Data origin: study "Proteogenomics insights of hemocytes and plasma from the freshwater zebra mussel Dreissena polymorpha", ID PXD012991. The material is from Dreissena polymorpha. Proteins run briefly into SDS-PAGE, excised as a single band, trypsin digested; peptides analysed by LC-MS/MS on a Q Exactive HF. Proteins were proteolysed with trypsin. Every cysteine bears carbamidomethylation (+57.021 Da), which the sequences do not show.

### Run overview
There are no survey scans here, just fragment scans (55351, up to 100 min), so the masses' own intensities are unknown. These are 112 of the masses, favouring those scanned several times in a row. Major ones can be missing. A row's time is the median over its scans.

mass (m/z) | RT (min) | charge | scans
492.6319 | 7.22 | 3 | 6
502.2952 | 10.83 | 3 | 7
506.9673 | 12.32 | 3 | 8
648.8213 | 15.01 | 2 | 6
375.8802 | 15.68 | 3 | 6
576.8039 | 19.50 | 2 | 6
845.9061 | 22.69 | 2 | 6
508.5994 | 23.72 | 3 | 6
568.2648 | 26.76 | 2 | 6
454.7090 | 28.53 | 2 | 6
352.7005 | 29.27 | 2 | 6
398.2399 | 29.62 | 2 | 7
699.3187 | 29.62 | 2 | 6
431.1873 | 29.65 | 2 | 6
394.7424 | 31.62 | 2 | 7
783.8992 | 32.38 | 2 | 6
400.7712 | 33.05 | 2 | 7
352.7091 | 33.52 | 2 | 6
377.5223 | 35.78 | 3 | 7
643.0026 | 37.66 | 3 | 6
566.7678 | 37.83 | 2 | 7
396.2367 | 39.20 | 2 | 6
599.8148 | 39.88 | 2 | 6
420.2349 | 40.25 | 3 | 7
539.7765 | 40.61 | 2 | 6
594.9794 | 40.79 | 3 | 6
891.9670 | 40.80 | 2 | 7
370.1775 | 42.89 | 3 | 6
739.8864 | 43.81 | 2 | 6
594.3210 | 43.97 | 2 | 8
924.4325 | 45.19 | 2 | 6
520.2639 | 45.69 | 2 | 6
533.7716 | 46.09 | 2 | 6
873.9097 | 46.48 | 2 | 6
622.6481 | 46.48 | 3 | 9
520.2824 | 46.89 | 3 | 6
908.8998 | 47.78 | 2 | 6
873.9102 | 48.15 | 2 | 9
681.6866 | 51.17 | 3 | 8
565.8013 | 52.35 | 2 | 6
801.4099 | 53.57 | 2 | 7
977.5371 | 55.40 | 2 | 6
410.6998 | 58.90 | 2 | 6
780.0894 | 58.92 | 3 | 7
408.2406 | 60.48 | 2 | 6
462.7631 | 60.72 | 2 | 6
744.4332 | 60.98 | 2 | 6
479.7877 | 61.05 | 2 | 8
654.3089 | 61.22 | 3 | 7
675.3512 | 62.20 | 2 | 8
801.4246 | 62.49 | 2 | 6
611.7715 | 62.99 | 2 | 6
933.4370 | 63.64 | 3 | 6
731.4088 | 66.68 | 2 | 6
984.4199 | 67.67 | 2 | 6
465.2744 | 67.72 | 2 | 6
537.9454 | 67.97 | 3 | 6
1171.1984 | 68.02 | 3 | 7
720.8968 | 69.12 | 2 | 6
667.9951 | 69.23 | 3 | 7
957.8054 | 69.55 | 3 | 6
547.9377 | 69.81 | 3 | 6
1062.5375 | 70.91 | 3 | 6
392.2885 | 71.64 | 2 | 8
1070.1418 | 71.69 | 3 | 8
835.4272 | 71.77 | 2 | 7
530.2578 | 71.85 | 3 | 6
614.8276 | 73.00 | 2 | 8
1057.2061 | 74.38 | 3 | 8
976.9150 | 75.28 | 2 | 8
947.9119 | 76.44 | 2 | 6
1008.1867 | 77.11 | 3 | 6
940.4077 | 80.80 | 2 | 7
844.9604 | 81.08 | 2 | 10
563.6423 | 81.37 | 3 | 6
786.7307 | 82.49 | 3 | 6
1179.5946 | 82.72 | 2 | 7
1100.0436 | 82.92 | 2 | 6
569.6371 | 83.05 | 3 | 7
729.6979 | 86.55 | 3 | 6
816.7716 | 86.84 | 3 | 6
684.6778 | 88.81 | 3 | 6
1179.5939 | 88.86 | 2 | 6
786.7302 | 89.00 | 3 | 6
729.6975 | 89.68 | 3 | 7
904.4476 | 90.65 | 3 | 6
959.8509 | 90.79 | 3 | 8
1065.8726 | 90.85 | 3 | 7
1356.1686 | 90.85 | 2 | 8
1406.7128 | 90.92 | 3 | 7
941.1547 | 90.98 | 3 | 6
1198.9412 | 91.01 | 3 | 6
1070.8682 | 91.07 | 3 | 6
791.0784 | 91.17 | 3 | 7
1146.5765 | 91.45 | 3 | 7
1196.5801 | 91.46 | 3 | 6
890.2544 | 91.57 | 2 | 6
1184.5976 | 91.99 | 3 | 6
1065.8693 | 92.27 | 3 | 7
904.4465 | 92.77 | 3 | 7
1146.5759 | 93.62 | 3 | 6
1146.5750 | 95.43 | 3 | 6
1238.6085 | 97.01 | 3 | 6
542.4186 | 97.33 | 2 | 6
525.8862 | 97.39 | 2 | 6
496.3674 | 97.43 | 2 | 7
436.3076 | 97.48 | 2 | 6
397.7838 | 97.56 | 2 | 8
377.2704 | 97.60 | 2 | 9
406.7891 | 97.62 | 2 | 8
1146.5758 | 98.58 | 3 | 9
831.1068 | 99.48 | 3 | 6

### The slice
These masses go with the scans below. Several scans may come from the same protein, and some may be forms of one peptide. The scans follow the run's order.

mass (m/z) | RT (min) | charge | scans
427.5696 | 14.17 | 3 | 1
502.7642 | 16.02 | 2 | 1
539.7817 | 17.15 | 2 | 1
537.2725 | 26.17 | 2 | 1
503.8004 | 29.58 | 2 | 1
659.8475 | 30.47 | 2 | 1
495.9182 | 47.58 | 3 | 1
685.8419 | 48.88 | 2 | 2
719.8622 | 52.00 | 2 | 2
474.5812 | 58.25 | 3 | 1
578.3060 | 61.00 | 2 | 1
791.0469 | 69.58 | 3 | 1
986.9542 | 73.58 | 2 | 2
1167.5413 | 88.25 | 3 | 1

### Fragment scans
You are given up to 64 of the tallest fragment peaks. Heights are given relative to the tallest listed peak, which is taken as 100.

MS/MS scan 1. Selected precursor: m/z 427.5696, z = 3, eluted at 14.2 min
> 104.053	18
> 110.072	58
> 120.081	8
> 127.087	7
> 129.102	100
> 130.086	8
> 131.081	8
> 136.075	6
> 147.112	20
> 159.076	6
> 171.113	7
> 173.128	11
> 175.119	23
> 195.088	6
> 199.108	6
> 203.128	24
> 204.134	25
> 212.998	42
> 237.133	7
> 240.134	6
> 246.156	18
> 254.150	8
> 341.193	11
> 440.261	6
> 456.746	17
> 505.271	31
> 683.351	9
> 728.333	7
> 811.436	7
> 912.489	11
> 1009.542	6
Ion assignments: 147.112 [y1], 204.134 [y2], 341.193 [y3], 440.261 [y4], 683.351 [y6], 811.436 [y7], 912.489 [y8], 456.746 [y8^2], 1009.542 [y9], 505.271 [y9^2], 159.076 [b2], 129.102 [y1-H2O], 130.086 [y1-NH3], 254.150 [b3-H2O], 131.081 [a2], 171.113 [int PT-CO], 195.088 [int HG], 199.108 [int PT], 237.133 [int VH], 110.072 [immonium H]
Hits: {"ASIPTKQDVHGK": 0.99}

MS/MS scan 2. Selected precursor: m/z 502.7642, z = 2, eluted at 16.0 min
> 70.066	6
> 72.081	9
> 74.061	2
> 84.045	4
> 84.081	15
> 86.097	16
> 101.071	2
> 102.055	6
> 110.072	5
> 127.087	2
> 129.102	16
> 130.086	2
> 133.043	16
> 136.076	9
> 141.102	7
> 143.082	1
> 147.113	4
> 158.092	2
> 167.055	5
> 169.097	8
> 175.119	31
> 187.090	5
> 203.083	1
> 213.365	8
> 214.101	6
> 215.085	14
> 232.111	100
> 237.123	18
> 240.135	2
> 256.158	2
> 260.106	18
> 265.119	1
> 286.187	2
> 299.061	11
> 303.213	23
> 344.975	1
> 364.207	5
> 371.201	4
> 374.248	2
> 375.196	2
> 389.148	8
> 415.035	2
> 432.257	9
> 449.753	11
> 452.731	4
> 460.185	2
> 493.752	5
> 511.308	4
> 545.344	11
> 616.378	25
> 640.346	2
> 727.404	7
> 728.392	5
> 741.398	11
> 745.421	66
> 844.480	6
Ion assignments: 175.119 [y1], 303.213 [y2], 432.257 [y3], 545.344 [y4], 616.378 [y5], 745.421 [y6], 844.480 [y7], 260.106 [b2], 389.148 [b3], 460.185 [b4], 158.092 [y1-NH3], 286.187 [y2-NH3], 727.404 [y6-H2O], 728.392 [y6-NH3], 364.207 [y6-H2O^2], 133.043 [a1], 232.111 [a2], 493.752 [parent-H2O^2], 72.081 [immonium V], 84.045 [immonium E-H2O], 84.081 [immonium K-NH3], 86.097 [immonium L/I], 102.055 [immonium E]
Hits: {"CVEAIEKR": 0.99}

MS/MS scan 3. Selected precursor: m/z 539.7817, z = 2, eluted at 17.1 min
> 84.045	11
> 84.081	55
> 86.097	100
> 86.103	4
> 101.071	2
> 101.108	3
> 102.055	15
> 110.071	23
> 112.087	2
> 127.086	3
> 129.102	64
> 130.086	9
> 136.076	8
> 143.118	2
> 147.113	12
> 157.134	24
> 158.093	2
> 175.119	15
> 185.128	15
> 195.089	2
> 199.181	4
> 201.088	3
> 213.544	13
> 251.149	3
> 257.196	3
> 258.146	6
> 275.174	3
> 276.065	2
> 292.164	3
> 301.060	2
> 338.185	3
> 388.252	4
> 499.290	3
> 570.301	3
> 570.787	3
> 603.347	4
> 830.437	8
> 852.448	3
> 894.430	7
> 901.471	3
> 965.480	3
Ion assignments: 147.113 [y1], 275.174 [y2], 388.252 [y3], 603.347 [y5], 894.430 [y8], 965.480 [y9], 185.128 [b2], 129.102 [y1-H2O], 130.086 [y1-NH3], 258.146 [y2-NH3], 499.290 [y4-NH3], 830.437 [y8-CH4SO], 901.471 [y9-CH4SO], 157.134 [a2], 84.045 [immonium Q-NH3], 84.081 [immonium K-NH3], 86.097 [immonium L/I], 101.071 [immonium Q], 101.108 [immonium K]
Hits: {"IAGSM[Oxidation]SQIQK": 0.95}

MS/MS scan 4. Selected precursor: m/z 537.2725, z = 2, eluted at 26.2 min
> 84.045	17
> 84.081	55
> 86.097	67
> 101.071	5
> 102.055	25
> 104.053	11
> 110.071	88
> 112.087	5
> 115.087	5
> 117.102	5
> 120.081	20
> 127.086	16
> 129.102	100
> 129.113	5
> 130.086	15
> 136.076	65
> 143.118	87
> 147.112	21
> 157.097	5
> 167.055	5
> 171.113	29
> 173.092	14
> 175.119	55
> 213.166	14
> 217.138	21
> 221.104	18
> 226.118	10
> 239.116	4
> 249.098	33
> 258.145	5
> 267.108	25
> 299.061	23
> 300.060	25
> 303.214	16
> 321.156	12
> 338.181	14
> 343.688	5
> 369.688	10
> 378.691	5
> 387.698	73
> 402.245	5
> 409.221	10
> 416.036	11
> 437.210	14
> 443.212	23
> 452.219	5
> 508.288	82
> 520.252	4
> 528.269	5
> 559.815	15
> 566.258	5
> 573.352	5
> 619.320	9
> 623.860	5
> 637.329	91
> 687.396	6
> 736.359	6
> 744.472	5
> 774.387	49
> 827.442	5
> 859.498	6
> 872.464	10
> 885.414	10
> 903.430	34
Ion assignments: 175.119 [y1], 338.181 [y2], 508.288 [y4], 637.329 [y5], 774.387 [y6], 387.698 [y6^2], 903.430 [y7], 452.219 [y7^2], 171.113 [b2], 437.210 [b4], 566.258 [b5], 736.359 [b7], 321.156 [y2-NH3], 619.320 [y5-H2O], 378.691 [y6-H2O^2], 885.414 [y7-H2O], 443.212 [y7-H2O^2], 143.118 [a2], 409.221 [a4], 528.269 [parent-H2O^2], 239.116 [int EH-CO], 249.098 [int EH-H2O], 267.108 [int EH], 84.045 [immonium E-H2O], 86.097 [immonium L/I], 102.055 [immonium E], 110.071 [immonium H], 112.087 [immonium R-NH3], 129.113 [immonium R], 136.076 [immonium Y]
Hits: {"GLEHEGIYR": 0.99}

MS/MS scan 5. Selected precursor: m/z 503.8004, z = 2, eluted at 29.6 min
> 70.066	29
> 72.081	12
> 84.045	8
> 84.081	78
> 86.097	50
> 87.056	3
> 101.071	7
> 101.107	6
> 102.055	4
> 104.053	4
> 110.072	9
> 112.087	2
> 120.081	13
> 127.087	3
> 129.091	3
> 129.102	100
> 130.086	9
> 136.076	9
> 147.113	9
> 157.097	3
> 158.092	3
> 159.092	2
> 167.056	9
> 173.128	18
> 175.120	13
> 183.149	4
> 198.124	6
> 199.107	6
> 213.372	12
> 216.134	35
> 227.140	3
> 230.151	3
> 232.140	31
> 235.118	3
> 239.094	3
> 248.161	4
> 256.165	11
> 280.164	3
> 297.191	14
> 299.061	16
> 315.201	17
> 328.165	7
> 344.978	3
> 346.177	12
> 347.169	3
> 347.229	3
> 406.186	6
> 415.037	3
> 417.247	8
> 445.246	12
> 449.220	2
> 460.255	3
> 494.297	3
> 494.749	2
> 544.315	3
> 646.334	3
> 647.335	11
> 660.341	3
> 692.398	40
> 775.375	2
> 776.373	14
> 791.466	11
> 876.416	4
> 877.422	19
Ion assignments: 147.113 [y1], 248.161 [y2], 347.229 [y3], 494.297 [y4], 692.398 [y6], 791.466 [y7], 216.134 [b2], 315.201 [b3], 129.102 [y1-H2O], 130.086 [y1-NH3], 230.151 [y2-H2O], 198.124 [b2-H2O], 199.107 [b2-NH3], 297.191 [b3-H2O], 328.165 [int PTF-H2O], 346.177 [int PTF], 445.246 [int VPTF], 70.066 [immonium P], 72.081 [immonium V], 84.081 [immonium K-NH3], 101.107 [immonium K], 120.081 [immonium F]
Hits: {"SKVPTFVTK": 0.99}
Probably co-isolated: KTEWLDGR, 2+, precursor 502.76. Ions: 175.120 [y1], 232.140 [y2], 347.169 [y3], 460.255 [y4], 646.334 [y5], 775.375 [y6], 876.416 [y7]

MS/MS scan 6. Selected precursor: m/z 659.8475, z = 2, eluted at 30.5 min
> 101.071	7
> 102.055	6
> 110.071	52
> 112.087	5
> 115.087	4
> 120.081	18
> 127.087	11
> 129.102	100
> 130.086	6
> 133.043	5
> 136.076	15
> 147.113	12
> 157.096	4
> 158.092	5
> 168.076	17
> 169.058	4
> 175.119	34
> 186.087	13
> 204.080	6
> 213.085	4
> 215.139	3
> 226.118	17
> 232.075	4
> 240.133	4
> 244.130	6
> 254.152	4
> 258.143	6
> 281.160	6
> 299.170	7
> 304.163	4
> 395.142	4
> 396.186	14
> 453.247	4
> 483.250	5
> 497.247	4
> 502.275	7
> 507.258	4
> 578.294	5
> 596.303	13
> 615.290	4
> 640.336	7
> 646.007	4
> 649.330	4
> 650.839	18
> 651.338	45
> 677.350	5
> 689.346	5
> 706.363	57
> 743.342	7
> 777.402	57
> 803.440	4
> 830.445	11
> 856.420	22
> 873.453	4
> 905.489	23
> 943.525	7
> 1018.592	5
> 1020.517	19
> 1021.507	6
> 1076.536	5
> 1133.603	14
Ion assignments: 175.119 [y1], 502.275 [y4], 649.330 [y5], 706.363 [y6], 777.402 [y7], 905.489 [y8], 453.247 [y8^2], 1020.517 [y9], 1133.603 [y10], 186.087 [b2], 299.170 [b3], 689.346 [y6-NH3], 168.076 [b2-H2O], 169.058 [b2-NH3], 281.160 [b3-H2O], 396.186 [b4-H2O], 596.303 [b6-NH3], 101.071 [a1], 158.092 [a2], 650.839 [parent-H2O^2], 651.338 [parent-NH3^2], 244.130 [int DK], 112.087 [immonium R-NH3], 120.081 [immonium F]
Hits: {"QGLDKAGFNNVR": 0.99}

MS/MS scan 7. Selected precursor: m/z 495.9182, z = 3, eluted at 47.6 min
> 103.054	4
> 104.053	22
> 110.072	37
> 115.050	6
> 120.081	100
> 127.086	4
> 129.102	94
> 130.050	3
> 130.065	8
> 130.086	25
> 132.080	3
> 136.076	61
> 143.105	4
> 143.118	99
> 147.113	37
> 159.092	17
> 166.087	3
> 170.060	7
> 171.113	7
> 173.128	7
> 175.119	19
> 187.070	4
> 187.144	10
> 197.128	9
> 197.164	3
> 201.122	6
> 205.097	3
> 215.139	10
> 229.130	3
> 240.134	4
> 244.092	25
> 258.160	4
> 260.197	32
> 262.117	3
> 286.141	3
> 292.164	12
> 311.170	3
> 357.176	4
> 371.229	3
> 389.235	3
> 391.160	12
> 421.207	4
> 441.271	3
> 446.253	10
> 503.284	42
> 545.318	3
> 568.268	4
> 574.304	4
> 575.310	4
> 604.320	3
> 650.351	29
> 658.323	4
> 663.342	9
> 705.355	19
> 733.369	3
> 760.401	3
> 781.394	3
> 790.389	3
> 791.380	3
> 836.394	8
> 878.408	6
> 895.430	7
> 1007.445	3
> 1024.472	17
Ion assignments: 147.113 [y1], 260.197 [y2], 389.235 [y3], 446.253 [y4], 503.284 [y5], 650.351 [y6], 781.394 [y7], 895.430 [y8], 1024.472 [y9], 658.323 [y11^2], 171.113 [b2], 705.355 [b6], 836.394 [b7], 129.102 [y1-H2O], 130.086 [y1-NH3], 371.229 [y3-H2O], 878.408 [y8-NH3], 1007.445 [y9-NH3], 568.268 [y10-NH3^2], 143.118 [a2], 115.050 [int GG], 187.070 [int GE], 205.097 [int FG], 244.092 [int EN], 262.117 [int FGG], 292.164 [int YK], 357.176 [int GGEI], 391.160 [int FGGE], 421.207 [int YKE], 104.053 [immonium M], 120.081 [immonium F], 136.076 [immonium Y]
Hits: {"GIYKENMFGGEIK": 0.99}

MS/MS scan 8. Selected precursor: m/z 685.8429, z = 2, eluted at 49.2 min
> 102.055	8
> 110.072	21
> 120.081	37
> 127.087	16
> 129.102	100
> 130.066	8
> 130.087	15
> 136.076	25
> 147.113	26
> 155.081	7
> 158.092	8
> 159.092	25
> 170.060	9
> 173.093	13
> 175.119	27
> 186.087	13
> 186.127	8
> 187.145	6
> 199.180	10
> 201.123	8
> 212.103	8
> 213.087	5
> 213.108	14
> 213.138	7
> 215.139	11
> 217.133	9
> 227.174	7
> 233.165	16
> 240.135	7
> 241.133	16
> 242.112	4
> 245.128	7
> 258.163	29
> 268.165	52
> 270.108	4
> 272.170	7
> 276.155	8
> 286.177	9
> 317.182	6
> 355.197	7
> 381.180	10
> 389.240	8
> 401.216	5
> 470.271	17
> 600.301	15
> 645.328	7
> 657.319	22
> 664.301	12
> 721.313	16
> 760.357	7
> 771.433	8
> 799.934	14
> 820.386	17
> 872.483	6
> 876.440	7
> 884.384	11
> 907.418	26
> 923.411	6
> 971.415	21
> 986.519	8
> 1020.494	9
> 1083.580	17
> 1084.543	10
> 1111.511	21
Ion assignments: 147.113 [y1], 381.180 [y3], 664.301 [y6], 721.313 [y7], 884.384 [y8], 971.415 [y9], 173.093 [b2], 286.177 [b3], 129.102 [y1-H2O], 130.087 [y1-NH3], 317.182 [y3-CH4SO], 600.301 [y6-CH4SO], 657.319 [y7-CH4SO], 820.386 [y8-CH4SO], 907.418 [y9-CH4SO], 155.081 [b2-H2O], 268.165 [b3-H2O], 136.076 [immonium Y]
Hits: {"ATLLSYGPADSM[Oxidation]K with an M+1 precursor": 0.99}

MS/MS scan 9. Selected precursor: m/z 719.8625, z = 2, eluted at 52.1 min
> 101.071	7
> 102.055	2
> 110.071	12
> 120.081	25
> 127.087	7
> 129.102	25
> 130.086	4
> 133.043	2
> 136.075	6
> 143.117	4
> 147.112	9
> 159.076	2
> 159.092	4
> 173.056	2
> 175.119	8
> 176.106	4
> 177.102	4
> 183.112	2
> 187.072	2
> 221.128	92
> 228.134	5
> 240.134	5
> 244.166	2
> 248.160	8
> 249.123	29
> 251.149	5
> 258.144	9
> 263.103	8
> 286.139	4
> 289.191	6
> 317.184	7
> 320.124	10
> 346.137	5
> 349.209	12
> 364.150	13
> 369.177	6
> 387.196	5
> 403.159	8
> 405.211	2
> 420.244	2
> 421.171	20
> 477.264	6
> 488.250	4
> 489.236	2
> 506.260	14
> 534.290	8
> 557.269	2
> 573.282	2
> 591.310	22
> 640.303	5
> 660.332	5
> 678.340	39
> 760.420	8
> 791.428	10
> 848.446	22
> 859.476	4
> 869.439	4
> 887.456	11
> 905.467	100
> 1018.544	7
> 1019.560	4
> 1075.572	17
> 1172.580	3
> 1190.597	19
Ion assignments: 147.112 [y1], 248.160 [y2], 349.209 [y3], 420.244 [y4], 477.264 [y5], 534.290 [y6], 591.310 [y7], 678.340 [y8], 791.428 [y9], 848.446 [y10], 905.467 [y11], 1018.544 [y12], 1075.572 [y13], 1190.597 [y14], 249.123 [b2], 364.150 [b3], 421.171 [b4], 129.102 [y1-H2O], 130.086 [y1-NH3], 660.332 [y8-H2O], 887.456 [y11-H2O], 1172.580 [y14-H2O], 346.137 [b3-H2O], 403.159 [b4-H2O], 221.128 [a2], 173.056 [int DG], 228.134 [int GIG], 240.134 [int GLS-H2O], 258.144 [int GLS], 263.103 [int FD], 286.139 [int DGI], 320.124 [int FDG], 120.081 [immonium F]
Hits: {"TFDGIGGLSGGGATTK": 0.99}

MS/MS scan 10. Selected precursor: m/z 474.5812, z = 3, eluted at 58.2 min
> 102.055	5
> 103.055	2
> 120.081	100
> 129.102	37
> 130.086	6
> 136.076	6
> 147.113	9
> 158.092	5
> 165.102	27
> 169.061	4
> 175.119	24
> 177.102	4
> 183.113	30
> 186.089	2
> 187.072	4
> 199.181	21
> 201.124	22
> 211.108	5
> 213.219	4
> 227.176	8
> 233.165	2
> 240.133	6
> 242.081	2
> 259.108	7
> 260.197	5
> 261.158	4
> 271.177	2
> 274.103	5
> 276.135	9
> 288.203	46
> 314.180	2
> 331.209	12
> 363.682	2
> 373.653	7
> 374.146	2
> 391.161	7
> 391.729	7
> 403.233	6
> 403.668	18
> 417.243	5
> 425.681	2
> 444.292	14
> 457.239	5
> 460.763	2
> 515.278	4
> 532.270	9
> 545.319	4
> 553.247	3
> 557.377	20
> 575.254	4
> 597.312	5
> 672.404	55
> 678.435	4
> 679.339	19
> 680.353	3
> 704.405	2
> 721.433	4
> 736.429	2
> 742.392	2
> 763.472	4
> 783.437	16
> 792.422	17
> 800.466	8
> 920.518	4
Ion assignments: 175.119 [y1], 288.203 [y2], 403.233 [y3], 532.270 [y4], 679.339 [y5], 792.422 [y6], 920.518 [y7], 460.763 [y7^2], 597.312 [y10^2], 158.092 [y1-NH3], 271.177 [y2-NH3], 211.108 [b2-H2O], 363.682 [b7-NH3^2], 102.055 [a1], 201.124 [a2], 274.103 [int SGE], 120.081 [immonium F]
Hits: {"EVSGEKLFEDLR": 0.99}
Probably co-isolated: FQDLLGVR, 2+, precursor 474.27. Ions: 276.135 [b2], 331.209 [y3], 391.161 [b3], 444.292 [y4], 557.377 [y5], 672.404 [y6], 800.466 [y7]

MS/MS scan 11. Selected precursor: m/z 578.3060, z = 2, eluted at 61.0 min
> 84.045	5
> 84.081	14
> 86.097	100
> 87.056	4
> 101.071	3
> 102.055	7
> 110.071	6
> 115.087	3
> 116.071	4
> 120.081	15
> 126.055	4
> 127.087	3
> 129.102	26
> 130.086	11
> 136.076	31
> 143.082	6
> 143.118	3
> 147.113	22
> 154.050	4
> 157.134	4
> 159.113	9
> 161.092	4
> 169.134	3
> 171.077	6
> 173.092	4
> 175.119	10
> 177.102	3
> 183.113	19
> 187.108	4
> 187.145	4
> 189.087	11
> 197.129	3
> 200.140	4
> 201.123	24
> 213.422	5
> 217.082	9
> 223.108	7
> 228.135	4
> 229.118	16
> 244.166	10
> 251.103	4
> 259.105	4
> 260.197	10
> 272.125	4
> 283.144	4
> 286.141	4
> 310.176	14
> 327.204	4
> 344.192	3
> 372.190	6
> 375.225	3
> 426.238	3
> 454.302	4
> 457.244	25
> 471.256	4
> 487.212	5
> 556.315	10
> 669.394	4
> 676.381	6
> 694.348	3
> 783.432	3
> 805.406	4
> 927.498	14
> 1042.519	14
Ion assignments: 147.113 [y1], 310.176 [y2], 457.244 [y3], 556.315 [y4], 669.394 [y5], 783.432 [y6], 927.498 [y8], 1042.519 [y9], 229.118 [b2], 286.141 [b3], 487.212 [b5], 129.102 [y1-H2O], 130.086 [y1-NH3], 201.123 [a2], 200.140 [int NL-CO], 228.135 [int NL], 259.105 [int GSN], 327.204 [int NLV], 372.190 [int GSNL], 84.081 [immonium K-NH3], 86.097 [immonium L/I], 87.056 [immonium N], 120.081 [immonium F], 136.076 [immonium Y]
Hits: {"LDGSNLVFYK": 0.99}

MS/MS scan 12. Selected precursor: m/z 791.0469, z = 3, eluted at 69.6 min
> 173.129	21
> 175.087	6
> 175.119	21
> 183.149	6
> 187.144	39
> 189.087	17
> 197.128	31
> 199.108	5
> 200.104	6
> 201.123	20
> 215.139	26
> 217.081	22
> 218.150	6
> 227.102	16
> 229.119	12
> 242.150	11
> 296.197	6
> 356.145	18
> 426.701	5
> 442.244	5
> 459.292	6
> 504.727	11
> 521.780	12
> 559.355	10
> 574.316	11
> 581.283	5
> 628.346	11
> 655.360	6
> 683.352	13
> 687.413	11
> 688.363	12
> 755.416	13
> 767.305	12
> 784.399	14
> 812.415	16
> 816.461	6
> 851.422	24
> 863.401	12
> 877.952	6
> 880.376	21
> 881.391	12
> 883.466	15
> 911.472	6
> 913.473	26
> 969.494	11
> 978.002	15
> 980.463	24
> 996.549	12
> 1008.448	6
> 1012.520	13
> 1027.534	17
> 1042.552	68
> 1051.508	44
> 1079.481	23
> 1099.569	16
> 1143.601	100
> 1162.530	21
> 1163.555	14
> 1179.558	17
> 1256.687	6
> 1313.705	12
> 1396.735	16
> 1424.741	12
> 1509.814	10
Ion assignments: 218.150 [y2], 459.292 [y4], 574.316 [y5], 688.363 [y6], 851.422 [y7], 980.463 [y8], 1051.508 [y9], 1179.558 [y10], 217.081 [b2], 767.305 [b6], 880.376 [b7], 1008.448 [b8], 504.727 [b8^2], 1079.481 [b9], 201.123 [y2-NH3], 1162.530 [y10-NH3], 581.283 [y10-H2O^2], 189.087 [a2]
Hits: {"SEFKDCIQAIQAEYNDQLAK": 0.99}

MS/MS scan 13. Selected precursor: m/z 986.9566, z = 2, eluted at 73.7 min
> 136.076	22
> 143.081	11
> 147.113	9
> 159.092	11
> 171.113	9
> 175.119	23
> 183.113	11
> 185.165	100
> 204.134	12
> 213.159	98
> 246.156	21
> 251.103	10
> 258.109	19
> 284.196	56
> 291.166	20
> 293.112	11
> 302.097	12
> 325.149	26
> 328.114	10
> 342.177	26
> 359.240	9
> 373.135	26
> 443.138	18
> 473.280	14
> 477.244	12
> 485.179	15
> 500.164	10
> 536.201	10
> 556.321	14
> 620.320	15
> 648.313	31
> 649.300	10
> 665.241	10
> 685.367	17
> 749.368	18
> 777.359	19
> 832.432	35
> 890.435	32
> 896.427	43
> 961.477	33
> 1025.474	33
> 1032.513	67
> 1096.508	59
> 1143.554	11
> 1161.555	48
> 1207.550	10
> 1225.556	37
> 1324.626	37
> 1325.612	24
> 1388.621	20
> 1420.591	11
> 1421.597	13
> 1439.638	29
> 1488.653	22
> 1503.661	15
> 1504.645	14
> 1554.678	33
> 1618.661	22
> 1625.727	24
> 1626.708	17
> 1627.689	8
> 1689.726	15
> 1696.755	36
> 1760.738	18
Ion assignments: 175.119 [y1], 246.156 [y2], 359.240 [y3], 473.280 [y4], 620.320 [y5], 749.368 [y6], 896.427 [y7], 1025.474 [y8], 1096.508 [y9], 1225.556 [y10], 1388.621 [y11], 1503.661 [y12], 1618.661 [y13], 1689.726 [y14], 1760.738 [y15], 213.159 [b2], 284.196 [b3], 556.321 [y5-CH4SO], 685.367 [y6-CH4SO], 832.432 [y7-CH4SO], 961.477 [y8-CH4SO], 1032.513 [y9-CH4SO], 1161.555 [y10-CH4SO], 1207.550 [y10-H2O], 1439.638 [y12-CH4SO], 1554.678 [y13-CH4SO], 1696.755 [y15-CH4SO], 185.165 [a2], 143.081 [int AA], 171.113 [int VA], 258.109 [int AAD], 293.112 [int YE], 302.097 [int ADD], 373.135 [int AADD], 136.076 [immonium Y]
Hits: {"IVAADDYEAEFEM[Oxidation]NLAR": 0.99}

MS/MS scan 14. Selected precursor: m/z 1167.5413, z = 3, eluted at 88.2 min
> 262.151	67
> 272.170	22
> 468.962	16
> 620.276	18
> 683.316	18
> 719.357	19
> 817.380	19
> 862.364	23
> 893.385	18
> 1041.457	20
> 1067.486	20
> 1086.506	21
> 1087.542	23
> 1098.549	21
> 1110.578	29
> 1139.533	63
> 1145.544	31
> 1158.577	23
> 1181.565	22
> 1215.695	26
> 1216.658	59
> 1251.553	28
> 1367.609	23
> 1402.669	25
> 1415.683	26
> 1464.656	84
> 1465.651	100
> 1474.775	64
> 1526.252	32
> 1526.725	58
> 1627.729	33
Ion assignments: 262.151 [y2], 620.276 [y5], 719.357 [y6], 1367.609 [y12], 1464.656 [y13], 1627.729 [y14], 1067.486 [y18^2], 1526.725 [y27-NH3^2], 1465.651 [y13 iso1]
Hits: {"IN[Deamidated]SGGCYTVGGQGLLFFVYPSNGNFEVWGDSR with an M+2 precursor": 0.40, "INSGGCYTVGGQ[Deamidated]GLLFFVYPSNGNFEVWGDSR with an M+2 precursor": 0.10, "INSGGCYTVGGQGLLFFVYPSNGNFEVWGDSR with an M+3 precursor": 0.10}

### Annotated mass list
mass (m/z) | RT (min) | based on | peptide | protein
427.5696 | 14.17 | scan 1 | ASIPTKQDVHGK | Uncharacterized protein (A0A9D4NHA9)
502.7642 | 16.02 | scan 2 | CVEAIEKR | Uncharacterized protein (A0A9D4NHA9)
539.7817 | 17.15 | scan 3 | IAGSM[Oxidation]SQIQK | Uncharacterized protein (A0A9D4NHA9)
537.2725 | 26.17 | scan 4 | GLEHEGIYR | Uncharacterized protein (A0A9D4NHA9)
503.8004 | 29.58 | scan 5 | SKVPTFVTK | Uncharacterized protein (A0A9D4NHA9)
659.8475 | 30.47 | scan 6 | QGLDKAGFNNVR | galactosylceramidase (A0A9D4IUG5)
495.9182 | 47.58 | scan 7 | GIYKENMFGGEIK | Uncharacterized protein (A0A9D4NHA9)
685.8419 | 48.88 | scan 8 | ATLLSYGPADSM[Oxidation]K with an M+1 precursor | galactosylceramidase (A0A9D4IUG5)
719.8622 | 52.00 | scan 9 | TFDGIGGLSGGGATTK | galactosylceramidase (A0A9D4IUG5)
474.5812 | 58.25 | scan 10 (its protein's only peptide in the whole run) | EVSGEKLFEDLR | Uncharacterized protein (A0A9D4RXY1) (rests on one peptide)
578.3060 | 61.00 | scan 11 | LDGSNLVFYK | Uncharacterized protein (A0A9D4NHA9)
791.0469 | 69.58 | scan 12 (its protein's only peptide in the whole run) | SEFKDCIQAIQAEYNDQLAK | Uncharacterized protein (A0A9D4FC52) (rests on one peptide)
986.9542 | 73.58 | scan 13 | IVAADDYEAEFEM[Oxidation]NLAR | galactosylceramidase (A0A9D4IUG5)
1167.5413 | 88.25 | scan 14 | IN[Deamidated]SGGCYTVGGQGLLFFVYPSNGNFEVWGDSR with an M+2 precursor (only a guess) | a variant or close relative of galactosylceramidase (A0A9D4IUG5), if the peptide is right

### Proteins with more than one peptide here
- Scans 1, 2, 3, 4, 5, 7 and 11: 7 peptides of Uncharacterized protein (DPMN_018825, A0A9D4NHA9). These scans cover residues 24-33, 37-48, 151-163 and 171-206 of its 351 residues.
- Scans 6, 8, 9 and 13: 4 peptides of galactosylceramidase (DPMN_165280, A0A9D4IUG5). These scans cover residues 29-44, 187-215 and 601-613 of its 672 residues. Scan 14 may belong here too.